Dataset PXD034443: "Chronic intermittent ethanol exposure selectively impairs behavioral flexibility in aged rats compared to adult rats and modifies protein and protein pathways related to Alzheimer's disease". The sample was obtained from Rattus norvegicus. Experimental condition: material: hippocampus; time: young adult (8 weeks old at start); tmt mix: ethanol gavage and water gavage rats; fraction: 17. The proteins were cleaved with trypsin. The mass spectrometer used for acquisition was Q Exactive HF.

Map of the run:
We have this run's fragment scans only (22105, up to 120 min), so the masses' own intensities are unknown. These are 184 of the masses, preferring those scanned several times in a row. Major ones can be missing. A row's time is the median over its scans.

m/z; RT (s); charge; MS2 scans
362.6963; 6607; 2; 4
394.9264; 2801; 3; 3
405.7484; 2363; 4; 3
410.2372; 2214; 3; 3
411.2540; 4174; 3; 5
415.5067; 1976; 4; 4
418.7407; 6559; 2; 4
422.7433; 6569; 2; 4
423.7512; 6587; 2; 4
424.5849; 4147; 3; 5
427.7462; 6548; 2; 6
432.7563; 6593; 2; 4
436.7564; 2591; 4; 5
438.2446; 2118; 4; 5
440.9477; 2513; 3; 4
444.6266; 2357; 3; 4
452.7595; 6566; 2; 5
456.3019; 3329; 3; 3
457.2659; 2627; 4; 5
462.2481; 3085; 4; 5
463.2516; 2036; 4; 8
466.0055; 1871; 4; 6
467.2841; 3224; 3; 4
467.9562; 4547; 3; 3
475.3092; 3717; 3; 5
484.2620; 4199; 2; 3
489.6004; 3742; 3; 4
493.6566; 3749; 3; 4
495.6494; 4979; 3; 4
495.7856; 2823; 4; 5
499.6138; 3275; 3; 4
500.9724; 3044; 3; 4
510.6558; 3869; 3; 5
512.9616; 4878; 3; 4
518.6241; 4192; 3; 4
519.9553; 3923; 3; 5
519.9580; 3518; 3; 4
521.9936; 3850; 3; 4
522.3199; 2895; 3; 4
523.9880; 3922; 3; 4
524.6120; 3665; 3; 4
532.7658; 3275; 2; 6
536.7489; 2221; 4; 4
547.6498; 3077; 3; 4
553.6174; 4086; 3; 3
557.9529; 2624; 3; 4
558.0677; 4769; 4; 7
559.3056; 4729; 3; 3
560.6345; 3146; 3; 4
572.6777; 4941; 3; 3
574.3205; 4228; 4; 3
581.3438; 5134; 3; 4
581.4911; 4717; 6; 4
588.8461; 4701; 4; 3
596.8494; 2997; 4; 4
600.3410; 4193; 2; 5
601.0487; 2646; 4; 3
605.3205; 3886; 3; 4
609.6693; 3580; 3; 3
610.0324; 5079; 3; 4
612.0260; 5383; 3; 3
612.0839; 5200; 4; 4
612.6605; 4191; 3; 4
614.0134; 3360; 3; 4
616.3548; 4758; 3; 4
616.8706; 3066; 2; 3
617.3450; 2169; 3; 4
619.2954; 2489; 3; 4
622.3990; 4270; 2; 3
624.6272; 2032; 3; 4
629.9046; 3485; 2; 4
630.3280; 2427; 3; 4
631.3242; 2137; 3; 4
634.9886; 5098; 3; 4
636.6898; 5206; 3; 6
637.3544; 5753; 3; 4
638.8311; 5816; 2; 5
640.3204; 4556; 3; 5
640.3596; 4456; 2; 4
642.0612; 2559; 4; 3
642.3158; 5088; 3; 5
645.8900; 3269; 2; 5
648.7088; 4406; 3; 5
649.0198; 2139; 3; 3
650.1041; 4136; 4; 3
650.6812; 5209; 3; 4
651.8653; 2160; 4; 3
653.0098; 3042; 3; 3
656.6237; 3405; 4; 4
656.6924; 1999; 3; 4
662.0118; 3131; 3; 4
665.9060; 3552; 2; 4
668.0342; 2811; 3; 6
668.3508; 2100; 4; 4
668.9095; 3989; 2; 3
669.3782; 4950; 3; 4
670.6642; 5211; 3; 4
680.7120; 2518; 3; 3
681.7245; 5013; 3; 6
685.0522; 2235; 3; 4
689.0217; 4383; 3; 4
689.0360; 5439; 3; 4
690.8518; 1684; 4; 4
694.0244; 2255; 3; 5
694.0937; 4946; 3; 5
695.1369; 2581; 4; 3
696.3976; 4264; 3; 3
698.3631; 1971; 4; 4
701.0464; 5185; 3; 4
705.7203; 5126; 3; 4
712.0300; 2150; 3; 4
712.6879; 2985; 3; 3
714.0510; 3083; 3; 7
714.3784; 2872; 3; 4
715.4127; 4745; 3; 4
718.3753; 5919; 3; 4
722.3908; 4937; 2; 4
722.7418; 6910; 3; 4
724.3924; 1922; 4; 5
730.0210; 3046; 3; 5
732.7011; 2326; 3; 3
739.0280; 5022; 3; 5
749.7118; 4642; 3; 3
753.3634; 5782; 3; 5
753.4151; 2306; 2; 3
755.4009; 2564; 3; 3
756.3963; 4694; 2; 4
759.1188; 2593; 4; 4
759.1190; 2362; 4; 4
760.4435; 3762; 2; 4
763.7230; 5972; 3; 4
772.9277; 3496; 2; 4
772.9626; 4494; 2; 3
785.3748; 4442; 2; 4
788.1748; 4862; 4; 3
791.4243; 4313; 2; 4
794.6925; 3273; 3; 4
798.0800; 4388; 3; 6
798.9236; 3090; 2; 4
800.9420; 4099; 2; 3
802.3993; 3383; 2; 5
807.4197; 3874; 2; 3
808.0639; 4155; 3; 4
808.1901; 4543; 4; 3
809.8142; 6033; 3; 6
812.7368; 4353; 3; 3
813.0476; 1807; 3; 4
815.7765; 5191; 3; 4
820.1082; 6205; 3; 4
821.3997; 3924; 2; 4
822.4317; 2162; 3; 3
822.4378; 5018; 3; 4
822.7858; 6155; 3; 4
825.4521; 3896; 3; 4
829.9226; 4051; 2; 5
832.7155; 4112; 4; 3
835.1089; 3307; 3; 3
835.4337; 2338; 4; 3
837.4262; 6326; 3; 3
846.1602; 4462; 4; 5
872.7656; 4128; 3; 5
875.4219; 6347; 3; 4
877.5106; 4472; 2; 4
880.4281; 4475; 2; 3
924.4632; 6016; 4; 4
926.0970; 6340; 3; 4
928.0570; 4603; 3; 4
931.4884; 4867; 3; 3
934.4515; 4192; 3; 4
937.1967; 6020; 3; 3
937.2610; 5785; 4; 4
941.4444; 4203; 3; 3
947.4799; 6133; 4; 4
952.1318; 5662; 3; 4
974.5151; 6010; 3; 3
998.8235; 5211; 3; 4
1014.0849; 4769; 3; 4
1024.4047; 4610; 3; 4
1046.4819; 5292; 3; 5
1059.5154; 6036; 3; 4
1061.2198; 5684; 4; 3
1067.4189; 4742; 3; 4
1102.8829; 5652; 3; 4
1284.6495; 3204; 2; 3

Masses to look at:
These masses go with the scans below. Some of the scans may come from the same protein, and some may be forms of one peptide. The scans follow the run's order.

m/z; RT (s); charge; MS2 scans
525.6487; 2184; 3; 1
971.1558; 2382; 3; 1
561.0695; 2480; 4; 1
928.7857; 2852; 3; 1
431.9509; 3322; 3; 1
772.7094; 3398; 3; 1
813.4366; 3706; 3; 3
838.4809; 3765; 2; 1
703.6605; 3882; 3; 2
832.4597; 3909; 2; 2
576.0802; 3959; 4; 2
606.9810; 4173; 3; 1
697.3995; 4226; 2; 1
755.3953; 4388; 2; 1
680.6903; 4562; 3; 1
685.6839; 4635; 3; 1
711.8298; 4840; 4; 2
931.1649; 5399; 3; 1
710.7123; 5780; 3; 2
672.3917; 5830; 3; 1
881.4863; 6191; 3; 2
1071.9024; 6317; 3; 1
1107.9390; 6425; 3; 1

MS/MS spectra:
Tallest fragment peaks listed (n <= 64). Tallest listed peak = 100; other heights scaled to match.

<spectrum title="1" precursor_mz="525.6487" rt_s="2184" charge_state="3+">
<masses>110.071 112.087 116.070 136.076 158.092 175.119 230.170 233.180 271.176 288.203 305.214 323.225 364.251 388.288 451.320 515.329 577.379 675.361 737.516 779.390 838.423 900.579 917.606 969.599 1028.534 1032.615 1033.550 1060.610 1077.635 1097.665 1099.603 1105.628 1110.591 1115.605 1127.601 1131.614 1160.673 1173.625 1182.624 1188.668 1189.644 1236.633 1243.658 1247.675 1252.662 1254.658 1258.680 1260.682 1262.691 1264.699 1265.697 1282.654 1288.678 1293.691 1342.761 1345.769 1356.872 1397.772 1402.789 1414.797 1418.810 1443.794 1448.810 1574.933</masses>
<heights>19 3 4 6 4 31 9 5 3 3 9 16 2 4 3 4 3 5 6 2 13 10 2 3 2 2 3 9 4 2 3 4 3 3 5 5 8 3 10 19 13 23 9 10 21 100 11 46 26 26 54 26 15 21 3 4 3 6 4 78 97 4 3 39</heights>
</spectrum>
ID: [TMTpro]-K[TMTpro]YC[Carbamidomethyl]QVIR [0.90]
From: Large ribosomal subunit protein uL3 (Rpl3, P21531)
Ion assignments:
m/z 112.087: imm(R-NH3)
m/z 136.076: imm(Y)
m/z 158.092: y1-NH3
m/z 175.119: y1
m/z 271.176: y2-NH3
m/z 288.203: y2
m/z 305.214: intact tag
m/z 515.329: y4
m/z 675.361: y5
m/z 737.516: b1
m/z 838.423: y6
m/z 900.579: b2
m/z 1032.615: a3
m/z 1060.610: b3
m/z 1160.673: a4
m/z 1188.668: b4
m/z 1574.933: precursor

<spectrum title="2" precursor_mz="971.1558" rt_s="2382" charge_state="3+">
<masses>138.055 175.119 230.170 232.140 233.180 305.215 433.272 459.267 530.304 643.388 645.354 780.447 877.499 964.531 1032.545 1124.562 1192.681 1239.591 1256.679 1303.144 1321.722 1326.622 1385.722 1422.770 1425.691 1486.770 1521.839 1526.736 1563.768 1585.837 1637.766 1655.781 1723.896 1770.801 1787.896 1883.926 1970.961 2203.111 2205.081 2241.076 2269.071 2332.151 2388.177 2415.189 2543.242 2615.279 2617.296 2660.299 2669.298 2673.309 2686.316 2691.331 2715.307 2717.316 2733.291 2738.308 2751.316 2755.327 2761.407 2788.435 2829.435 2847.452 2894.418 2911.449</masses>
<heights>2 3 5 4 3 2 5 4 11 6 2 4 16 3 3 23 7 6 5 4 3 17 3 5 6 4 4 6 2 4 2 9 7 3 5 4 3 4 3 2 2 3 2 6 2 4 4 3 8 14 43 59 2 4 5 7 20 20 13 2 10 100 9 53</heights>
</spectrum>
ID: [TMTpro]-QM[Oxidation]EK[TMTpro]DETVSDC[Carbamidomethyl]SPHIANIGR [0.99]
From: F-actin-capping protein subunit beta (Capzb, Q5XI32)
Ion assignments:
m/z 175.119: y1
m/z 232.140: y2
m/z 305.215: intact tag
m/z 433.272: b1
m/z 459.267: y4
m/z 530.304: y5
m/z 643.388: y6
m/z 645.354: b3-CH4SO
m/z 780.447: y7
m/z 877.499: y8
m/z 964.531: y9
m/z 1124.562: y10
m/z 1192.681: b5-CH4SO
m/z 1239.591: y11
m/z 1256.679: b5
m/z 1321.722: b6-CH4SO
m/z 1326.622: y12
m/z 1385.722: b6
m/z 1422.770: b7-CH4SO
m/z 1425.691: y13
m/z 1486.770: b7
m/z 1521.839: b8-CH4SO
m/z 1526.736: y14
m/z 1585.837: b8
m/z 1637.766: y15-H2O
m/z 1655.781: y15
m/z 1723.896: b10-CH4SO
m/z 1770.801: y16
m/z 1787.896: b10
m/z 1883.926: b11-CH4SO
m/z 1970.961: b12-CH4SO
m/z 2203.111: y17
m/z 2205.081: b14-CH4SO
m/z 2241.076: a14
m/z 2269.071: b14
m/z 2332.151: y18
m/z 2415.189: y19-CH4SO
m/z 2911.449: precursor

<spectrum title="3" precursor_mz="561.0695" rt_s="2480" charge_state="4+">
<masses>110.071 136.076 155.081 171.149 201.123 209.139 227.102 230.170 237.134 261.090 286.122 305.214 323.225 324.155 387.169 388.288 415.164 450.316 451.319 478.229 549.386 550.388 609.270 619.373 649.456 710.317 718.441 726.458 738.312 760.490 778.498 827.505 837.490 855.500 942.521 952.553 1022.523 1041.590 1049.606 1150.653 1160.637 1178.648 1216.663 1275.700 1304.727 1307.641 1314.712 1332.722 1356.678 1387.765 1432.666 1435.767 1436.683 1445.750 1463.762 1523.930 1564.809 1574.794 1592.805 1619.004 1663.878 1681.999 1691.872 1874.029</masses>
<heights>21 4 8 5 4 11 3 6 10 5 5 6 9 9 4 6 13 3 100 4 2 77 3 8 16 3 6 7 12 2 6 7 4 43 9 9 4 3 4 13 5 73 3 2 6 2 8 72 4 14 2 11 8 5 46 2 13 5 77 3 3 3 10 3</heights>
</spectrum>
ID: HVGK[TMTpro]EPPEPGMEVVK[TMTpro] [0.99]
From: Phosphoribosylformylglycinamidine synthase (Pfas, D4AB17)
Ion assignments:
m/z 110.071: imm(H)
m/z 155.081: internal-PG
m/z 209.139: a2
m/z 227.102: internal-EP
m/z 237.134: b2
m/z 261.090: internal-ME
m/z 286.122: internal-PGM
m/z 305.214: intact tag
m/z 324.155: internal-EPP
m/z 415.164: internal-EPGM
m/z 451.319: y1
m/z 478.229: internal-PPEPG
m/z 550.388: y2
m/z 609.270: internal-PPEPGM
m/z 619.373: internal-GK[TMTpro]E
m/z 649.456: y3
m/z 718.441: internal-VGK[TMTpro]E
m/z 726.458: b4
m/z 760.490: y4-H2O
m/z 778.498: y4
m/z 827.505: a5
m/z 837.490: b5-H2O
m/z 855.500: b5
m/z 952.553: b6
m/z 1049.606: b7
m/z 1150.653: a8
m/z 1160.637: b8-H2O
m/z 1178.648: b8
m/z 1275.700: b9
m/z 1304.727: a10
m/z 1314.712: b10-H2O
m/z 1332.722: b10
m/z 1435.767: a11
m/z 1445.750: b11-H2O
m/z 1463.762: b11
m/z 1564.809: a12
m/z 1574.794: b12-H2O
m/z 1592.805: b12
m/z 1663.878: a13
m/z 1691.872: b13

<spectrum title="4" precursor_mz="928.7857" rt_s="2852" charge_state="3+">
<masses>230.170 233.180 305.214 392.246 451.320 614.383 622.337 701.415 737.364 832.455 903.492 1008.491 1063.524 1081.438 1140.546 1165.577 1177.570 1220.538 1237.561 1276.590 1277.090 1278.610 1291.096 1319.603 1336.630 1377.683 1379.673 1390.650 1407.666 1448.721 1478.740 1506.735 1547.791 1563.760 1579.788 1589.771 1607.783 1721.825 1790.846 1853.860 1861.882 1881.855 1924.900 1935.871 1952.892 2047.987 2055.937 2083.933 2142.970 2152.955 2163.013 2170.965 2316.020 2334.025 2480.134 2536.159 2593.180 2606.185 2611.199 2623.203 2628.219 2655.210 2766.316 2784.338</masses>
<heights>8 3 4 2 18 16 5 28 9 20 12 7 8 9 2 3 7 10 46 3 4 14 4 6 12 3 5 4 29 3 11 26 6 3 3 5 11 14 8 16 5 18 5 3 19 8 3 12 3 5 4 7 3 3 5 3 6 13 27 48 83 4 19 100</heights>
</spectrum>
ID: [TMTpro]-STEDRDNDVAVTNC[Carbamidomethyl]AMSYK[TMTpro] [0.99]
From: Tenascin-R (Tnr, Q05546)
Ion assignments:
m/z 305.214: intact tag
m/z 392.246: b1
m/z 451.320: y1
m/z 614.383: y2
m/z 622.337: b3
m/z 701.415: y3
m/z 737.364: b4
m/z 832.455: y4
m/z 903.492: y5
m/z 1008.491: b6
m/z 1063.524: y6
m/z 1177.570: y7
m/z 1220.538: b8-NH3
m/z 1237.561: b8
m/z 1278.610: y8
m/z 1319.603: b9-NH3
m/z 1336.630: b9
m/z 1377.683: y9
m/z 1379.673: a10
m/z 1390.650: b10-NH3
m/z 1407.666: b10
m/z 1448.721: y10
m/z 1478.740: a11
m/z 1506.735: b11
m/z 1547.791: y11
m/z 1579.788: a12
m/z 1589.771: b12-H2O
m/z 1607.783: b12
m/z 1721.825: b13
m/z 1853.860: a14
m/z 1881.855: b14
m/z 1924.900: a15
m/z 1935.871: b15-NH3
m/z 1952.892: b15
m/z 2047.987: y15
m/z 2055.937: a16
m/z 2083.933: b16
m/z 2142.970: a17
m/z 2152.955: b17-H2O
m/z 2163.013: y16
m/z 2170.965: b17
m/z 2316.020: b18-H2O
m/z 2334.025: b18
m/z 2784.338: precursor

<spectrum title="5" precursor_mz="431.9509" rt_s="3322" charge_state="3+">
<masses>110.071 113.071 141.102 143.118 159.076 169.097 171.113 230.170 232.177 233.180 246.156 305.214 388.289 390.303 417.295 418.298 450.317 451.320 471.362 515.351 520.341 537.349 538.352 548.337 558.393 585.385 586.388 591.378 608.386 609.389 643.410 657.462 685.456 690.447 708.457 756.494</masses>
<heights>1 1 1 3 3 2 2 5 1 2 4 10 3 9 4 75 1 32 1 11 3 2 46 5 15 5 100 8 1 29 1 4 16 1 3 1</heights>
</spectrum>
ID: [TMTpro]-LPAVASK[TMTpro] [0.99]
From: Phosphoribosylformylglycinamidine synthase (Pfas, D4AB17)
Ion assignments:
m/z 141.102: internal-PA-CO
m/z 143.118: internal-AV-CO
m/z 159.076: internal-AS
m/z 169.097: internal-PA
m/z 171.113: internal-AV
m/z 305.214: intact tag
m/z 390.303: a1
m/z 418.298: b1
m/z 451.320: y1
m/z 515.351: b2
m/z 520.341: y2-H2O
m/z 538.352: y2
m/z 558.393: a3
m/z 586.388: b3
m/z 591.378: y3-H2O
m/z 609.389: y3
m/z 657.462: a4
m/z 685.456: b4
m/z 690.447: y4-H2O
m/z 708.457: y4
m/z 756.494: b5

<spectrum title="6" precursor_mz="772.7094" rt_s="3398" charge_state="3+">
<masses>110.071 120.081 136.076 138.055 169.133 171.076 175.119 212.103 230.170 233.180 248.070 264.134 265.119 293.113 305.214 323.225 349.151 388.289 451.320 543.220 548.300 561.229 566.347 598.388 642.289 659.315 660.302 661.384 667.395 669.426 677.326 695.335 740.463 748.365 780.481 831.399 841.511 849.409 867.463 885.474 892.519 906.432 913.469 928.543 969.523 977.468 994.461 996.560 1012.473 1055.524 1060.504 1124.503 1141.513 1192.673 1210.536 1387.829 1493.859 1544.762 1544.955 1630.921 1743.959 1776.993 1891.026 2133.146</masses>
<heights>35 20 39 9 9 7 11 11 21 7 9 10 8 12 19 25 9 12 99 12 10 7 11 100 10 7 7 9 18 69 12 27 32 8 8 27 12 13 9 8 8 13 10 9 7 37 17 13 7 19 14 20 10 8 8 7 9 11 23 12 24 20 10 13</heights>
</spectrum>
ID: QYGQTVATYESC[Carbamidomethyl]STAAFK[TMTpro] [0.99]
From: Carnitine O-palmitoyltransferase 2, mitochondrial (Cpt2, A6JYT6)
Ion assignments:
m/z 120.081: imm(F)
m/z 136.076: imm(Y)
m/z 248.070: internal-SC[Carbamidomethyl]
m/z 264.134: a2
m/z 265.119: internal-TY
m/z 293.113: internal-YE
m/z 305.214: intact tag
m/z 349.151: b3
m/z 451.320: y1
m/z 561.229: b5-NH3
m/z 598.388: y2
m/z 659.315: b6-H2O
m/z 660.302: b6-NH3
m/z 669.426: y3
m/z 677.326: b6
m/z 740.463: y4
m/z 748.365: b7
m/z 831.399: b8-H2O
m/z 841.511: y5
m/z 849.409: b8
m/z 928.543: y6
m/z 994.461: b9-H2O
m/z 1012.473: b9
m/z 1141.513: b10
m/z 1210.536: b11-H2O

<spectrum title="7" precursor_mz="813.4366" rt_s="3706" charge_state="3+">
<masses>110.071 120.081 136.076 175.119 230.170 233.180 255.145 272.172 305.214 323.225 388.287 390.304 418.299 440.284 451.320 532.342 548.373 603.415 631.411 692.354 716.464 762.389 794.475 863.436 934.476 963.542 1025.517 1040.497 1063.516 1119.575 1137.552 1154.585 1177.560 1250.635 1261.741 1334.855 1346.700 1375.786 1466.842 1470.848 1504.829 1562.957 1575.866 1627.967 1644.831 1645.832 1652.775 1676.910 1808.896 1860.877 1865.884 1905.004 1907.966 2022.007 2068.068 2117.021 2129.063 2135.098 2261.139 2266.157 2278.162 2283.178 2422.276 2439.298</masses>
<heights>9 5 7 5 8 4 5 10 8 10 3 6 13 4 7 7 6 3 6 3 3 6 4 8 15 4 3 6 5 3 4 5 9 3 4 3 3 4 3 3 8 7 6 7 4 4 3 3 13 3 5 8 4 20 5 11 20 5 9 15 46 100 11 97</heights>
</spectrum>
ID: no peptide assigned

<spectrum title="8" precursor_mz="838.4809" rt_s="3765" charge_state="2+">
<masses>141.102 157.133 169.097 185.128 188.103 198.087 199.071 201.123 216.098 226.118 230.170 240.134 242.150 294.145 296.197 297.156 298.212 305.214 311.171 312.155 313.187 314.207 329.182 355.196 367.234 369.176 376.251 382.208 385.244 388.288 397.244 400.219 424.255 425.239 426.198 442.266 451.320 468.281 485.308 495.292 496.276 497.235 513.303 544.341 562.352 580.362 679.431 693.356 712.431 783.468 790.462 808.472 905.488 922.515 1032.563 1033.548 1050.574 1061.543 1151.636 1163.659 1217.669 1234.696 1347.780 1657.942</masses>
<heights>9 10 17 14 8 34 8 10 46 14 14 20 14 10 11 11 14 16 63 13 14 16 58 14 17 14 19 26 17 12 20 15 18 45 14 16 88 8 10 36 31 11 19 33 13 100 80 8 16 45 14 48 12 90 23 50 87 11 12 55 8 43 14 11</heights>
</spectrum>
ID: QSILAIQNEVEK[TMTpro] [0.99]
From: Actinin alpha 2 (Actn2, A0A8I6ARF4)
Ion assignments:
m/z 157.133: internal-LA-CO
m/z 185.128: internal-LA
m/z 188.103: a2
m/z 198.087: b2-H2O
m/z 199.071: b2-NH3
m/z 201.123: internal-SI
m/z 216.098: b2
m/z 242.150: internal-IQ
m/z 296.197: internal-SIL-H2O
m/z 298.212: internal-ILA
m/z 305.214: intact tag
m/z 311.171: b3-H2O
m/z 312.155: b3-NH3
m/z 313.187: internal-AIQ
m/z 314.207: internal-SIL
m/z 329.182: b3
m/z 385.244: internal-SILA
m/z 424.255: b4-H2O
m/z 425.239: b4-NH3
m/z 442.266: b4
m/z 451.320: y1
m/z 485.308: a5
m/z 495.292: b5-H2O
m/z 496.276: b5-NH3
m/z 513.303: b5
m/z 562.352: y2-H2O
m/z 580.362: y2
m/z 679.431: y3
m/z 790.462: y4-H2O
m/z 808.472: y4
m/z 905.488: y5-NH3
m/z 922.515: y5
m/z 1032.563: y6-H2O
m/z 1033.548: y6-NH3
m/z 1050.574: y6
m/z 1163.659: y7
m/z 1217.669: y8-NH3
m/z 1234.696: y8
m/z 1347.780: y9

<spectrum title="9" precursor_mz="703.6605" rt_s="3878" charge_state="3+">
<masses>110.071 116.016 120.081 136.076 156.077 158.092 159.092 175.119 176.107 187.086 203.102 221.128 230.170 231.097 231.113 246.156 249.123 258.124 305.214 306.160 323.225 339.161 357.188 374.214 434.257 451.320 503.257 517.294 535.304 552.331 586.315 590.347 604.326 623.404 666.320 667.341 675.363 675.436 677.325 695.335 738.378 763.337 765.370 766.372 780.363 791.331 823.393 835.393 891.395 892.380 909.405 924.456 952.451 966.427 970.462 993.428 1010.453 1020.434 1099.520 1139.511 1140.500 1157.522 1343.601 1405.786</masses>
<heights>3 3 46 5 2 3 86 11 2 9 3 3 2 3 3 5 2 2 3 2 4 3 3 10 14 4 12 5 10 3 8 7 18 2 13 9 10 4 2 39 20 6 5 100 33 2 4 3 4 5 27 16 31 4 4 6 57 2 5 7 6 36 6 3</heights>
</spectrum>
ID: [TMTpro]-ETC[Carbamidomethyl]AWFTENYEQAR [0.99]
From: GDP-L-fucose synthase (Gfus, G3V762)
Ion assignments:
m/z 120.081: imm(F)
m/z 136.076: imm(Y)
m/z 158.092: y1-NH3
m/z 159.092: imm(W)
m/z 175.119: y1
m/z 203.102: internal-TE-CO
m/z 221.128: internal-FT-CO
m/z 231.097: internal-TE
m/z 231.113: internal-FT-H2O
m/z 246.156: y2
m/z 249.123: internal-FT
m/z 258.124: internal-AW
m/z 305.214: intact tag
m/z 357.188: y3-NH3
m/z 374.214: y3
m/z 434.257: b1
m/z 503.257: y4
m/z 517.294: b2-H2O
m/z 535.304: b2
m/z 666.320: y5
m/z 667.341: a3
m/z 677.325: b3-H2O
m/z 695.335: b3
m/z 738.378: a4
m/z 763.337: y6-NH3
m/z 766.372: b4
m/z 780.363: y6
m/z 891.395: y7-H2O
m/z 892.380: y7-NH3
m/z 909.405: y7
m/z 924.456: a5
m/z 952.451: b5
m/z 993.428: y8-NH3
m/z 1010.453: y8
m/z 1099.520: b6
m/z 1139.511: y9-H2O
m/z 1140.500: y9-NH3
m/z 1157.522: y9
m/z 1343.601: y10

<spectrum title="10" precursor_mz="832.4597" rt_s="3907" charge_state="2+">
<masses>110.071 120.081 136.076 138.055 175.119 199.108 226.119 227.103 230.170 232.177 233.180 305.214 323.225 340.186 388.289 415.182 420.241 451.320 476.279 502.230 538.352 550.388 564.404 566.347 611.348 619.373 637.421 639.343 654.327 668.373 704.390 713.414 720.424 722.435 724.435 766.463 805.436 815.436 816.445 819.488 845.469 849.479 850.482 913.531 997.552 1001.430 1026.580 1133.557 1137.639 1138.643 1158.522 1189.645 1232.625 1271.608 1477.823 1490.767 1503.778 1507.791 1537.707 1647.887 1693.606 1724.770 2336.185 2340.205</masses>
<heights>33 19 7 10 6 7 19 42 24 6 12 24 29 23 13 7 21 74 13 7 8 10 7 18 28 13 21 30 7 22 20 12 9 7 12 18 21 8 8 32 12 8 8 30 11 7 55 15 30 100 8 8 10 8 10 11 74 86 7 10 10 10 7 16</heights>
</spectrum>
ID: [TMTpro]-GNYPLFGC[Carbamidomethyl]K[TMTpro] [0.99]
From: mRNA cap guanine-N(7) methyltransferase (Rnmt, Q5U2U7)
Ion assignments:
m/z 120.081: imm(F)
m/z 136.076: imm(Y)
m/z 305.214: intact tag
m/z 451.320: y1
m/z 476.279: b2
m/z 611.348: y2
m/z 639.343: b3
m/z 668.373: y3
m/z 815.436: y4
m/z 816.445: y4 isotope
m/z 849.479: b5
m/z 850.482: b5 isotope

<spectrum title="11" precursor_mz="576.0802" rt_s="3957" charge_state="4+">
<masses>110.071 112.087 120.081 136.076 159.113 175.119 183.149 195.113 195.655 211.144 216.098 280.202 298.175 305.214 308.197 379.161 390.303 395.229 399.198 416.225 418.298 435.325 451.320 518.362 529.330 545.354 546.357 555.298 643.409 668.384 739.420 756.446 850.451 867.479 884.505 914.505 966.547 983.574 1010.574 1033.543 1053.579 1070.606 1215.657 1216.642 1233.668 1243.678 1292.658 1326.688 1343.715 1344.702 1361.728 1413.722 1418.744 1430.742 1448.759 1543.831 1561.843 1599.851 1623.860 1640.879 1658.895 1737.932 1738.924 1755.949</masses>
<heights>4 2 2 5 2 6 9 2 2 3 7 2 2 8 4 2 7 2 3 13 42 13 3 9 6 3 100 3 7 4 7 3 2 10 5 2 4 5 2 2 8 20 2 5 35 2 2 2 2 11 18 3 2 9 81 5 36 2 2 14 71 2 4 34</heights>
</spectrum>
ID: [TMTpro]-LQPPLSQYSVQALRPGSR [0.99]
From: Tenascin-R (Tnr, Q05546)
Ion assignments:
m/z 112.087: imm(R-NH3)
m/z 136.076: imm(Y)
m/z 175.119: y1
m/z 183.149: internal-PL-CO
m/z 195.113: internal-PP
m/z 211.144: internal-PL
m/z 216.098: internal-SQ
m/z 298.175: internal-PLS
m/z 305.214: intact tag
m/z 308.197: internal-PPL
m/z 379.161: internal-SQY
m/z 390.303: a1
m/z 395.229: internal-PPLS
m/z 399.198: y4-NH3
m/z 416.225: y4
m/z 418.298: b1
m/z 518.362: a2
m/z 529.330: b2-NH3
m/z 546.357: b2
m/z 555.298: y5-NH3
m/z 643.409: b3
m/z 668.384: y6-NH3
m/z 739.420: y7-NH3
m/z 756.446: y7
m/z 867.479: y8-NH3
m/z 884.505: y8
m/z 966.547: y9-NH3
m/z 983.574: y9
m/z 1053.579: y10-NH3
m/z 1070.606: y10
m/z 1215.657: y11-H2O
m/z 1216.642: y11-NH3
m/z 1233.668: y11
m/z 1343.715: y12-H2O
m/z 1344.702: y12-NH3
m/z 1361.728: y12
m/z 1430.742: y13-H2O
m/z 1448.759: y13
m/z 1543.831: y14-H2O
m/z 1561.843: y14
m/z 1640.879: y15-H2O
m/z 1658.895: y15
m/z 1737.932: y16-H2O
m/z 1738.924: y16-NH3
m/z 1755.949: y16

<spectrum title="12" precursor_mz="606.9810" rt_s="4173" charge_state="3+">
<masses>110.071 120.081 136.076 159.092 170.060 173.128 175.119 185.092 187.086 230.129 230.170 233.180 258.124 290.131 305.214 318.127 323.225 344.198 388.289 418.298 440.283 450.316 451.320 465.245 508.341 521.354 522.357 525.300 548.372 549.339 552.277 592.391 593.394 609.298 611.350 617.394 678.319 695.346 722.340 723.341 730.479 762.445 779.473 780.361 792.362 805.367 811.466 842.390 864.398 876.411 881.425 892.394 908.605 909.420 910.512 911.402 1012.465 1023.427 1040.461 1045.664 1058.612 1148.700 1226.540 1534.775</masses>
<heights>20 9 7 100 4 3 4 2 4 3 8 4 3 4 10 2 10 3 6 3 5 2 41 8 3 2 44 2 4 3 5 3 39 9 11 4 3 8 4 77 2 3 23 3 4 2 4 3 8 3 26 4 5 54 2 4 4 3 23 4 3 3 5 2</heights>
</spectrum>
ID: [TMTpro]-C[Carbamidomethyl]SGNWMWAAK[TMTpro] [0.99]
From: Phosphoribosylformylglycinamidine synthase (Pfas, D4AB17)
Ion assignments:
m/z 159.092: imm(W)
m/z 230.129: internal-WA-CO
m/z 258.124: internal-WA
m/z 290.131: internal-WM-CO
m/z 305.214: intact tag
m/z 318.127: internal-WM
m/z 451.320: y1
m/z 465.245: b1
m/z 522.357: y2
m/z 552.277: b2
m/z 593.394: y3
m/z 609.298: b3
m/z 695.346: a4
m/z 723.341: b4
m/z 762.445: y4-NH3
m/z 779.473: y4
m/z 881.425: a5
m/z 892.394: b5-NH3
m/z 909.420: b5
m/z 910.512: y5
m/z 1012.465: a6
m/z 1023.427: b6-NH3
m/z 1040.461: b6
m/z 1226.540: b7

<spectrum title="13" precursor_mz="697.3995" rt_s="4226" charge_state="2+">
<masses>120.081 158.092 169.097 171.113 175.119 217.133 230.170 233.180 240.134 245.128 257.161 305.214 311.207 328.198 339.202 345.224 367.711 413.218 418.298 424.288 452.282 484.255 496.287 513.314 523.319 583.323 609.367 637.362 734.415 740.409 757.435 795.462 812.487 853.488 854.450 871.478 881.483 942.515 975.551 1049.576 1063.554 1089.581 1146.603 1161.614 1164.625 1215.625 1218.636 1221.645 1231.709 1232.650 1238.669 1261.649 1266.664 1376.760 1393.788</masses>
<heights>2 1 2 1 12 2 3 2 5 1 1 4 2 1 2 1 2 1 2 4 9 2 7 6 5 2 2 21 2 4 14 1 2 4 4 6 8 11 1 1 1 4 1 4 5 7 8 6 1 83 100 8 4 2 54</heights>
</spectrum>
ID: [TMTpro]-FANPFPAAVR [0.99]
From: Propionyl-CoA carboxylase beta chain, mitochondrial (Pccb, P07633)
Ion assignments:
m/z 120.081: imm(F)
m/z 158.092: y1-NH3
m/z 175.119: y1
m/z 240.134: internal-PAA
m/z 257.161: y5++
m/z 305.214: intact tag
m/z 328.198: y3-NH3
m/z 339.202: internal-PAAV
m/z 345.224: y3
m/z 413.218: internal-PFPA
m/z 424.288: a1
m/z 452.282: b1
m/z 484.255: internal-PFPAA
m/z 496.287: y5-NH3
m/z 513.314: y5
m/z 523.319: b2
m/z 583.323: internal-PFPAAV
m/z 609.367: a3
m/z 637.362: b3
m/z 734.415: b4
m/z 740.409: y7-NH3
m/z 757.435: y7
m/z 853.488: a5
m/z 854.450: y8-NH3
m/z 871.478: y8
m/z 881.483: b5
m/z 942.515: y9
m/z 1049.576: b7
m/z 1393.788: precursor

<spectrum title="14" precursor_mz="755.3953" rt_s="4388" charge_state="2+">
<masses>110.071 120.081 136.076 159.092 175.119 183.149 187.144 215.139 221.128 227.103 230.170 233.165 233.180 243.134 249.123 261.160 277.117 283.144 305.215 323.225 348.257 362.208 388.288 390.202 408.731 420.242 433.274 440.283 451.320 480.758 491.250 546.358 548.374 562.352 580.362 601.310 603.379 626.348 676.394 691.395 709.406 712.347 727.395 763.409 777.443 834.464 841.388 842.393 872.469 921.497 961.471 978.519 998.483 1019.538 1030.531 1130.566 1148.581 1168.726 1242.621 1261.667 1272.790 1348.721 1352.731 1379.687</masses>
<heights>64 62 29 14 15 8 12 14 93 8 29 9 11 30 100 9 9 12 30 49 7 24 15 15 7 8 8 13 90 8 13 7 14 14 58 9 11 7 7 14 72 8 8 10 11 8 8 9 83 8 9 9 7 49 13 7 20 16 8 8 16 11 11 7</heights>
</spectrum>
ID: TFLEFYEEK[TMTpro] [0.99]
From: mRNA cap guanine-N(7) methyltransferase (Rnmt, Q5U2U7)
Ion assignments:
m/z 120.081: imm(F)
m/z 136.076: imm(Y)
m/z 215.139: internal-LE-CO
m/z 221.128: a2
m/z 233.165: internal-FL-CO
m/z 243.134: internal-LE
m/z 249.123: b2
m/z 261.160: internal-FL
m/z 277.117: internal-EF
m/z 305.215: intact tag
m/z 362.208: b3
m/z 390.202: internal-FLE
m/z 451.320: y1
m/z 491.250: b4
m/z 562.352: y2-H2O
m/z 580.362: y2
m/z 691.395: y3-H2O
m/z 709.406: y3
m/z 872.469: y4
m/z 1019.538: y5
m/z 1130.566: y6-H2O
m/z 1148.581: y6
m/z 1261.667: y7

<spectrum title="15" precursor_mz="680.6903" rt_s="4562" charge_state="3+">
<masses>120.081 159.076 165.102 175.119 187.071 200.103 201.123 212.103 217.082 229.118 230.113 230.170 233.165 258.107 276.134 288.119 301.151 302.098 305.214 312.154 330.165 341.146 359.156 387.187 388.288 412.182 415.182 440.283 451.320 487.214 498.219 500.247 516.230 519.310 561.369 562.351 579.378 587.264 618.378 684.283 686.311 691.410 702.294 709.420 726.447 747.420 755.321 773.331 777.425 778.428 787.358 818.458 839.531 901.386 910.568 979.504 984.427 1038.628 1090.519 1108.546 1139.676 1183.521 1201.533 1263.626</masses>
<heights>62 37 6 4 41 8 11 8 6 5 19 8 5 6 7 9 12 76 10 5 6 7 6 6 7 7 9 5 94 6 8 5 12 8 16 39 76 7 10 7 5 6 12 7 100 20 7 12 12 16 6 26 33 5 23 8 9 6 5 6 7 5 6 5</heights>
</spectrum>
ID: DADLTDAAQTQALFQK[TMTpro] [0.99]
From: GDP-L-fucose synthase (Gfus, G3V762)
Ion assignments:
m/z 120.081: imm(F)
m/z 159.076: a2
m/z 187.071: b2
m/z 200.103: internal-AQ
m/z 201.123: internal-DL-CO
m/z 212.103: internal-QT-H2O
m/z 217.082: internal-TD
m/z 229.118: internal-DL
m/z 230.113: internal-QT
m/z 258.107: internal-DAA
m/z 276.134: internal-FQ
m/z 288.119: internal-TDA
m/z 301.151: internal-AQT
m/z 302.098: b3
m/z 305.214: intact tag
m/z 312.154: internal-DLT-H2O
m/z 330.165: internal-DLT
m/z 359.156: internal-TDAA
m/z 387.187: a4
m/z 415.182: b4
m/z 451.320: y1
m/z 498.219: b5-H2O
m/z 516.230: b5
m/z 561.369: y2-H2O
m/z 562.351: y2-NH3
m/z 579.378: y2
m/z 684.283: b7-H2O
m/z 702.294: b7
m/z 709.420: y3-NH3
m/z 726.447: y3
m/z 755.321: b8-H2O
m/z 773.331: b8
m/z 839.531: y4
m/z 901.386: b9
m/z 910.568: y5
m/z 984.427: b10-H2O
m/z 1038.628: y6
m/z 1139.676: y7
m/z 1183.521: b12-H2O
m/z 1201.533: b12

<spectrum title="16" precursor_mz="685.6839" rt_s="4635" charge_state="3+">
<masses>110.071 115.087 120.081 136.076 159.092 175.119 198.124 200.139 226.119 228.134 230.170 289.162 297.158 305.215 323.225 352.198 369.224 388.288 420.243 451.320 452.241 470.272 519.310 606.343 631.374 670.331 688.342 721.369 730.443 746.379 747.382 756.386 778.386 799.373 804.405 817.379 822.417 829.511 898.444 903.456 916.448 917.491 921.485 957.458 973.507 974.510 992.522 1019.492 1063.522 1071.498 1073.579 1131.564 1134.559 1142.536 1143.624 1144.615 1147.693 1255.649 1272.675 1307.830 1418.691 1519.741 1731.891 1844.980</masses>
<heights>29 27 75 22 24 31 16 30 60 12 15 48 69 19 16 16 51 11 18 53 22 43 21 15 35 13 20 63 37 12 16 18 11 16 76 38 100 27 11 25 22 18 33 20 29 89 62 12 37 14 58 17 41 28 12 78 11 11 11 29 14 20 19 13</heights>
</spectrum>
ID: [TMTpro]-DVSDTVAFVEW[Dioxidation]TPPR [0.90]
From: Tenascin-R (Tnr, Q05546)
Ion assignments:
m/z 120.081: imm(F)
m/z 159.092: imm(W)
m/z 175.119: y1
m/z 305.215: intact tag
m/z 352.198: y3-NH3
m/z 369.224: y3
m/z 420.243: b1
m/z 470.272: y4
m/z 519.310: b2
m/z 606.343: b3
m/z 670.331: y5-H2O
m/z 688.342: y5
m/z 721.369: b4
m/z 799.373: y6-H2O
m/z 804.405: b5-H2O
m/z 817.379: y6
m/z 822.417: b5
m/z 898.444: y7-H2O
m/z 916.448: y7
m/z 921.485: b6
m/z 974.510: b7-H2O
m/z 992.522: b7
m/z 1063.522: y8
m/z 1134.559: y9

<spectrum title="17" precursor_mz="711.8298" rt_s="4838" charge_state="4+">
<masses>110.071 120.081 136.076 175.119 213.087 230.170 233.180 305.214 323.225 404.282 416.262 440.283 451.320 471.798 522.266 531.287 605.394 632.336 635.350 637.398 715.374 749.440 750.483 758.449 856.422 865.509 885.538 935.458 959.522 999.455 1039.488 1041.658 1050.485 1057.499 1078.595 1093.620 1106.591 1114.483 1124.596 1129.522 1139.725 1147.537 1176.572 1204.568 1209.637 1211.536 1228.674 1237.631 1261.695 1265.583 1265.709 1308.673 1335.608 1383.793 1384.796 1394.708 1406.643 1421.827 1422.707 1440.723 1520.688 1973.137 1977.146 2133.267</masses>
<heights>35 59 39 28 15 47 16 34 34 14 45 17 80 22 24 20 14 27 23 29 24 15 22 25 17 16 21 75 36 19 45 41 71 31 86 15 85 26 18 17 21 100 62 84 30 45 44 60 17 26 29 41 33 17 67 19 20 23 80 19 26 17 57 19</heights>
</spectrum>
ID: no peptide assigned

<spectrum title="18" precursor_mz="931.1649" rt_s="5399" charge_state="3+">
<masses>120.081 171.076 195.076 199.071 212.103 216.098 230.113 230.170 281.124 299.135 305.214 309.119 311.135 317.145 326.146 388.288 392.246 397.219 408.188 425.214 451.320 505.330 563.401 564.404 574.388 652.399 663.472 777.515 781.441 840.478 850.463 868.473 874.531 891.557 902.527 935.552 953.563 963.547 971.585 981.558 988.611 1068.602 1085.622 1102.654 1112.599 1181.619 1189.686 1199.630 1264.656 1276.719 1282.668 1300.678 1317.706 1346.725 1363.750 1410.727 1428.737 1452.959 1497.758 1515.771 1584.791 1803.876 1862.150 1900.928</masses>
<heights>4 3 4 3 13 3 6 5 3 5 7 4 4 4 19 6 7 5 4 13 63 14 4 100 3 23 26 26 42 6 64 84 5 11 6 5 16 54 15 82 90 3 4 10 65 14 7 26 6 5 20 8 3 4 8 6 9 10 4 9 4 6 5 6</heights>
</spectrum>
ID: [TMTpro]-SLFESIMSTQSSSNPNNVLK[TMTpro] [0.99]
From: Phosphoribosylformylglycinamidine synthase (Pfas, D4AB17)
Ion assignments:
m/z 120.081: imm(F)
m/z 212.103: internal-NP
m/z 216.098: internal-QS
m/z 230.113: internal-TQ
m/z 281.124: internal-SNP-H2O
m/z 299.135: internal-SNP
m/z 305.214: intact tag
m/z 317.145: internal-STQ
m/z 326.146: internal-NPN
m/z 392.246: b1
m/z 425.214: internal-PNNV
m/z 451.320: y1
m/z 505.330: b2
m/z 564.404: y2
m/z 652.399: b3
m/z 663.472: y3
m/z 777.515: y4
m/z 781.441: b4
m/z 840.478: a5
m/z 850.463: b5-H2O
m/z 868.473: b5
m/z 874.531: y5-NH3
m/z 891.557: y5
m/z 953.563: a6
m/z 963.547: b6-H2O
m/z 971.585: y6-NH3
m/z 981.558: b6
m/z 988.611: y6
m/z 1085.622: y7-NH3
m/z 1102.654: y7
m/z 1112.599: b7
m/z 1181.619: b8-H2O
m/z 1189.686: y8
m/z 1199.630: b8
m/z 1276.719: y9
m/z 1282.668: b9-H2O
m/z 1300.678: b9
m/z 1346.725: y10-NH3
m/z 1363.750: y10
m/z 1410.727: b10-H2O
m/z 1428.737: b10
m/z 1497.758: b11-H2O
m/z 1515.771: b11
m/z 1584.791: b12-H2O
m/z 1803.876: b14
m/z 1900.928: b15

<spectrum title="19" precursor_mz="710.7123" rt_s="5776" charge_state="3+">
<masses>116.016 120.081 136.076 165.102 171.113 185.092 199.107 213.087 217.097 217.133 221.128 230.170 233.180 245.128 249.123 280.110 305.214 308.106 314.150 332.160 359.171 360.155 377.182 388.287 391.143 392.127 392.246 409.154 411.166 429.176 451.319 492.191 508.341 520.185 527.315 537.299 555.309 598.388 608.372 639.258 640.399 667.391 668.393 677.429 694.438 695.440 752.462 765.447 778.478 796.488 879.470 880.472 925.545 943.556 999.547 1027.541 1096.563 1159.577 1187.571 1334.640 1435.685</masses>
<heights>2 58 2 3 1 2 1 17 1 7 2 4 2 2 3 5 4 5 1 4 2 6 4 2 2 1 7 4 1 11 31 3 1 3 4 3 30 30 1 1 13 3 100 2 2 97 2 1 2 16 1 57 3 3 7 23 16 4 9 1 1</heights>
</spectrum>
ID: [TMTpro]-SYLPDFC[Carbamidomethyl]FTPFK[TMTpro] [0.99]
From: GDP-L-fucose synthase (Gfus, G3V762)
Ion assignments:
m/z 120.081: imm(F)
m/z 136.076: imm(Y)
m/z 171.113: internal-TP-CO
m/z 185.092: internal-PD-CO
m/z 199.107: internal-TP
m/z 213.087: internal-PD
m/z 217.133: internal-PF-CO
m/z 221.128: internal-FT-CO
m/z 245.128: internal-PF
m/z 249.123: internal-FT
m/z 280.110: internal-FC[Carbamidomethyl]-CO
m/z 305.214: intact tag
m/z 308.106: internal-FC[Carbamidomethyl]
m/z 360.155: internal-PDF
m/z 391.143: internal-C[Carbamidomethyl]FT-H2O
m/z 392.246: b1
m/z 409.154: internal-C[Carbamidomethyl]FT
m/z 451.319: y1
m/z 520.185: internal-PDFC[Carbamidomethyl]
m/z 527.315: a2
m/z 537.299: b2-H2O
m/z 555.309: b2
m/z 598.388: y2
m/z 640.399: a3
m/z 668.393: b3
m/z 677.429: y3-H2O
m/z 695.440: y3
m/z 765.447: b4
m/z 778.478: y4-H2O
m/z 796.488: y4
m/z 880.472: b5
m/z 925.545: y5-H2O
m/z 943.556: y5
m/z 999.547: a6
m/z 1027.541: b6
m/z 1159.577: a7
m/z 1187.571: b7
m/z 1334.640: b8
m/z 1435.685: b9

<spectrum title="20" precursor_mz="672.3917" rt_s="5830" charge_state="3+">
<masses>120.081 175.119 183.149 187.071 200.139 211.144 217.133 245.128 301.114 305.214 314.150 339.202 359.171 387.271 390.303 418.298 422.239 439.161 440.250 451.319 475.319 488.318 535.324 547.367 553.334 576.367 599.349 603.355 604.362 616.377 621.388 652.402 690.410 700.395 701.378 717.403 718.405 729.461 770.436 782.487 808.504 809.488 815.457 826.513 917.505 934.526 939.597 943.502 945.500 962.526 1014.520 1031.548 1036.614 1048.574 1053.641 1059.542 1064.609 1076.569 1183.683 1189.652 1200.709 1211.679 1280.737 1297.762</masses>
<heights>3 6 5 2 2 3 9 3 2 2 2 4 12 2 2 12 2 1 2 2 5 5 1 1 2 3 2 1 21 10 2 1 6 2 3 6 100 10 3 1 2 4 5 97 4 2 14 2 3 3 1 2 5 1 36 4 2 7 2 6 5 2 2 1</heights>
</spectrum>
ID: [TMTpro]-IGENPFNLPLQTLVR [0.99]
From: Tyrosine-protein kinase receptor TYRO3 (Tyro3, P55146)
Ion assignments:
m/z 120.081: imm(F)
m/z 175.119: y1
m/z 183.149: internal-LP-CO
m/z 187.071: internal-GE
m/z 211.144: internal-LP
m/z 217.133: internal-PF-CO
m/z 245.128: internal-PF
m/z 301.114: internal-GEN
m/z 305.214: intact tag
m/z 339.202: internal-PLQ
m/z 359.171: internal-NPF
m/z 387.271: y3
m/z 390.303: a1
m/z 418.298: b1
m/z 440.250: internal-PLQT
m/z 475.319: b2
m/z 488.318: y4
m/z 553.334: internal-PLQTL
m/z 576.367: a3
m/z 599.349: y5-NH3
m/z 604.362: b3
m/z 616.377: y5
m/z 652.402: internal-PLQTLV
m/z 690.410: a4
m/z 700.395: b4-H2O
m/z 701.378: b4-NH3
m/z 718.405: b4
m/z 729.461: y6
m/z 808.504: y7-H2O
m/z 809.488: y7-NH3
m/z 815.457: b5
m/z 826.513: y7
m/z 934.526: a6
m/z 939.597: y8
m/z 945.500: b6-NH3
m/z 962.526: b6
m/z 1036.614: y9-NH3
m/z 1048.574: a7
m/z 1053.641: y9
m/z 1059.542: b7-NH3
m/z 1076.569: b7
m/z 1183.683: y10-NH3
m/z 1189.652: b8
m/z 1200.709: y10
m/z 1280.737: y11-NH3
m/z 1297.762: y11

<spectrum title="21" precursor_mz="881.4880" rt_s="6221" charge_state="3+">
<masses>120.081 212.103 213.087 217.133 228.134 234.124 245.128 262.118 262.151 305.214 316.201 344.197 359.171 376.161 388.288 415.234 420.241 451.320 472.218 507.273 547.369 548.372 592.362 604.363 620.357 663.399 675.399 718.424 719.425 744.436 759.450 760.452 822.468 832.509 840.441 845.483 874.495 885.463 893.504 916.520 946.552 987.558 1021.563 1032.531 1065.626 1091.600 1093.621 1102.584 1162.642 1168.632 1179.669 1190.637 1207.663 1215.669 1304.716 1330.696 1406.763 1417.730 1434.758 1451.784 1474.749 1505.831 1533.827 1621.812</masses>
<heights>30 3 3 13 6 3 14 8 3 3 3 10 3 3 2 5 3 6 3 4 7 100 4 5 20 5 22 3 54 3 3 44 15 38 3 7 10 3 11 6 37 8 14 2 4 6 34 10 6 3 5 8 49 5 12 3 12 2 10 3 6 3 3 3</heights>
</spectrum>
ID: [TMTpro]-DSIVLNFNPFVAFNPDPK[TMTpro] [0.99]
From: Carnitine O-palmitoyltransferase 2, mitochondrial (Cpt2, A6JYT6)
Ion assignments:
m/z 120.081: imm(F)
m/z 212.103: internal-NP
m/z 213.087: internal-PD
m/z 217.133: internal-PF-CO
m/z 228.134: internal-LN
m/z 234.124: internal-NF-CO
m/z 245.128: internal-PF
m/z 262.118: internal-NF
m/z 305.214: intact tag
m/z 344.197: internal-PFV
m/z 359.171: internal-FNP
m/z 376.161: internal-NFN
m/z 415.234: internal-PFVA
m/z 420.241: b1
m/z 451.320: y1
m/z 507.273: b2
m/z 548.372: y2
m/z 592.362: a3
m/z 620.357: b3
m/z 663.399: y3
m/z 719.425: b4
m/z 760.452: y4
m/z 832.509: b5
m/z 840.441: y12-NH3++
m/z 874.495: y5
m/z 946.552: b6
m/z 1021.563: y6
m/z 1065.626: a7
m/z 1093.621: b7
m/z 1179.669: a8
m/z 1190.637: b8-NH3
m/z 1207.663: b8
m/z 1304.716: b9
m/z 1434.758: b10-NH3
m/z 1451.784: b10
m/z 1533.827: b11-NH3

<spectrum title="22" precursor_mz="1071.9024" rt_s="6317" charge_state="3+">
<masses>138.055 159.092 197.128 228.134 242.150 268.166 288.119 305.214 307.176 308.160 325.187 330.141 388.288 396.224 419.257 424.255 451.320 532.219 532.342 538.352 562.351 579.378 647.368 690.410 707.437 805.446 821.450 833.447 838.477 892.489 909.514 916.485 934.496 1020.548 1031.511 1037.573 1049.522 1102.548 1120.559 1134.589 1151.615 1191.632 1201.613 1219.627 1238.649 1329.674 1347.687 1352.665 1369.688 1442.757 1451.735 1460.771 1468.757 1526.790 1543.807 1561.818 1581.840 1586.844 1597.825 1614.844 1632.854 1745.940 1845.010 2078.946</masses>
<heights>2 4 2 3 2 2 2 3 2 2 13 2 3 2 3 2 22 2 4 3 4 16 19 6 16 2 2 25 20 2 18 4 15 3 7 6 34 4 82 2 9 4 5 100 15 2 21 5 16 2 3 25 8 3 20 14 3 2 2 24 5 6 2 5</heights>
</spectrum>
ID: [TMTpro]-NLDWTDAVQLTALVMSNQAMQQK[TMTpro] [0.99]
From: Similar to human chromosome 19 open reading frame 12 (C1h19orf12, D3ZWS2)
Ion assignments:
m/z 159.092: imm(W)
m/z 228.134: internal-VQ
m/z 242.150: internal-QL
m/z 288.119: internal-TDA
m/z 305.214: intact tag
m/z 330.141: internal-SNQ
m/z 419.257: b1
m/z 451.320: y1
m/z 532.342: b2
m/z 562.351: y2-NH3
m/z 579.378: y2
m/z 647.368: b3
m/z 690.410: y3-NH3
m/z 707.437: y3
m/z 821.450: y4-NH3
m/z 833.447: b4
m/z 838.477: y4
m/z 892.489: y5-NH3
m/z 909.514: y5
m/z 916.485: b5-H2O
m/z 934.496: b5
m/z 1020.548: y6-NH3
m/z 1031.511: b6-H2O
m/z 1037.573: y6
m/z 1049.522: b6
m/z 1102.548: b7-H2O
m/z 1120.559: b7
m/z 1134.589: y7-NH3
m/z 1151.615: y7
m/z 1191.632: a8
m/z 1201.613: b8-H2O
m/z 1219.627: b8
m/z 1238.649: y8
m/z 1329.674: b9-H2O
m/z 1347.687: b9
m/z 1352.665: y9-NH3
m/z 1369.688: y9
m/z 1442.757: b10-H2O
m/z 1451.735: y10-NH3
m/z 1460.771: b10
m/z 1468.757: y10
m/z 1543.807: b11-H2O
m/z 1561.818: b11
m/z 1581.840: y11
m/z 1614.844: b12-H2O
m/z 1632.854: b12
m/z 1745.940: b13
m/z 1845.010: b14

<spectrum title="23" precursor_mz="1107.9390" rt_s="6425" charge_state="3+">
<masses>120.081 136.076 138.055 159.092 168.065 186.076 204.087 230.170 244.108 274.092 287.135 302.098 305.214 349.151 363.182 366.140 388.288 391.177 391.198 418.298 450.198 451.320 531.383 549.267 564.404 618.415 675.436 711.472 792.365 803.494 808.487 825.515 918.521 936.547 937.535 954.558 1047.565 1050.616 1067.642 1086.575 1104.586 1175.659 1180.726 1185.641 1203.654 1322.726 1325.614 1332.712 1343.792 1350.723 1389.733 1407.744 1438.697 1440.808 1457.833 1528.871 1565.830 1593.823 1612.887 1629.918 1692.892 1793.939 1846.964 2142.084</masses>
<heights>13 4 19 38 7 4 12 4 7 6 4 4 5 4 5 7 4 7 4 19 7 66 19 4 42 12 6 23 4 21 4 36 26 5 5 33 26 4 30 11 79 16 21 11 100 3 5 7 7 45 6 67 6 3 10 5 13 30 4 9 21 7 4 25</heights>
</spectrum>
ID: [TMTpro]-ILSGQDEGVFGWVTANYLLENFIK[TMTpro] [0.99]
From: Ectonucleoside triphosphate diphosphohydrolase 2 (Entpd2, O35795)
Ion assignments:
m/z 120.081: imm(F)
m/z 136.076: imm(Y)
m/z 159.092: imm(W)
m/z 244.108: internal-GW
m/z 287.135: internal-TAN
m/z 302.098: internal-DEG
m/z 305.214: intact tag
m/z 349.151: internal-ANY
m/z 391.177: internal-FGW
m/z 391.198: internal-NYL
m/z 418.298: b1
m/z 450.198: internal-TANY
m/z 451.320: y1
m/z 531.383: b2
m/z 564.404: y2
m/z 618.415: b3
m/z 675.436: b4
m/z 711.472: y3
m/z 803.494: b5
m/z 808.487: y4-NH3
m/z 825.515: y4
m/z 918.521: b6
m/z 936.547: y5-H2O
m/z 937.535: y5-NH3
m/z 954.558: y5
m/z 1047.565: b7
m/z 1050.616: y6-NH3
m/z 1067.642: y6
m/z 1086.575: b8-H2O
m/z 1104.586: b8
m/z 1175.659: a9
m/z 1180.726: y7
m/z 1185.641: b9-H2O
m/z 1203.654: b9
m/z 1322.726: a10
m/z 1332.712: b10-H2O
m/z 1343.792: y8
m/z 1350.723: b10
m/z 1389.733: b11-H2O
m/z 1407.744: b11
m/z 1440.808: y9-NH3
m/z 1457.833: y9
m/z 1528.871: y10
m/z 1565.830: a12
m/z 1593.823: b12
m/z 1612.887: y11-NH3
m/z 1629.918: y11
m/z 1692.892: b13
m/z 1793.939: b14
m/z 1846.964: b15-H2O
m/z 2142.084: b17

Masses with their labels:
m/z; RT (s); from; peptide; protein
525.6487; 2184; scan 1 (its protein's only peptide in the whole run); [TMTpro]-K[TMTpro]YC[Carbamidomethyl]QVIR; Rpl3 (rests on one peptide)
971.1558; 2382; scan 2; [TMTpro]-QM[Oxidation]EK[TMTpro]DETVSDC[Carbamidomethyl]SPHIANIGR; Capzb
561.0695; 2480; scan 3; HVGK[TMTpro]EPPEPGMEVVK[TMTpro]; Pfas
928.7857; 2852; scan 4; [TMTpro]-STEDRDNDVAVTNC[Carbamidomethyl]AMSYK[TMTpro]; Tnr
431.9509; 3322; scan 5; [TMTpro]-LPAVASK[TMTpro]; Pfas
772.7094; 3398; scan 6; QYGQTVATYESC[Carbamidomethyl]STAAFK[TMTpro]; Cpt2
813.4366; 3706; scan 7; unlabelled; -
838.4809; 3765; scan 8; QSILAIQNEVEK[TMTpro]; Actn2
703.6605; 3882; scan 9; [TMTpro]-ETC[Carbamidomethyl]AWFTENYEQAR; Gfus
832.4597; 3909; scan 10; [TMTpro]-GNYPLFGC[Carbamidomethyl]K[TMTpro]; Rnmt
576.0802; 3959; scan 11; [TMTpro]-LQPPLSQYSVQALRPGSR; Tnr
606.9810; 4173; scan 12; [TMTpro]-C[Carbamidomethyl]SGNWMWAAK[TMTpro]; Pfas
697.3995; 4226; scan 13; [TMTpro]-FANPFPAAVR; Pccb
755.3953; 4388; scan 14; TFLEFYEEK[TMTpro]; Rnmt
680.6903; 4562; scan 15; DADLTDAAQTQALFQK[TMTpro]; Gfus
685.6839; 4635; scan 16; [TMTpro]-DVSDTVAFVEW[Dioxidation]TPPR; Tnr
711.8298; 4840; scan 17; unlabelled; -
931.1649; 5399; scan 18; [TMTpro]-SLFESIMSTQSSSNPNNVLK[TMTpro]; Pfas
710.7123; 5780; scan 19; [TMTpro]-SYLPDFC[Carbamidomethyl]FTPFK[TMTpro]; Gfus
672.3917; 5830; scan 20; [TMTpro]-IGENPFNLPLQTLVR; Tyro3
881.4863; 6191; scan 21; [TMTpro]-DSIVLNFNPFVAFNPDPK[TMTpro]; Cpt2
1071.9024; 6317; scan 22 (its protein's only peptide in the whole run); [TMTpro]-NLDWTDAVQLTALVMSNQAMQQK[TMTpro]; C1h19orf12 (rests on one peptide)
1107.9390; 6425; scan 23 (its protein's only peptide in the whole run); [TMTpro]-ILSGQDEGVFGWVTANYLLENFIK[TMTpro]; Entpd2 (rests on one peptide)

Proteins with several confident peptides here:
- Scans 3, 5, 12 and 18: 4 peptides of Phosphoribosylformylglycinamidine synthase (Pfas, D4AB17). These scans cover residues 249-268, 437-451, 670-676 and 763-772 of its 1337 residues.
- Scans 4, 11 and 16: 3 peptides of Tenascin-R (Tnr, Q05546). These scans cover residues 513-527, 551-568 and 1275-1293 of its 1356 residues.
- Scans 6 and 21: 2 peptides of Carnitine O-palmitoyltransferase 2, mitochondrial (Cpt2, A6JYT6). These scans cover residues 125-142 and 478-495 of its 658 residues.
- Scans 9, 15 and 19: 3 peptides of GDP-L-fucose synthase (Gfus, G3V762). These scans cover residues 45-60, 321-332 and 337-350 of its 351 residues.
- Scans 10 and 14: 2 peptides of mRNA cap guanine-N(7) methyltransferase (Rnmt, Q5U2U7). These scans cover residues 334-342 and 379-387 of its 461 residues.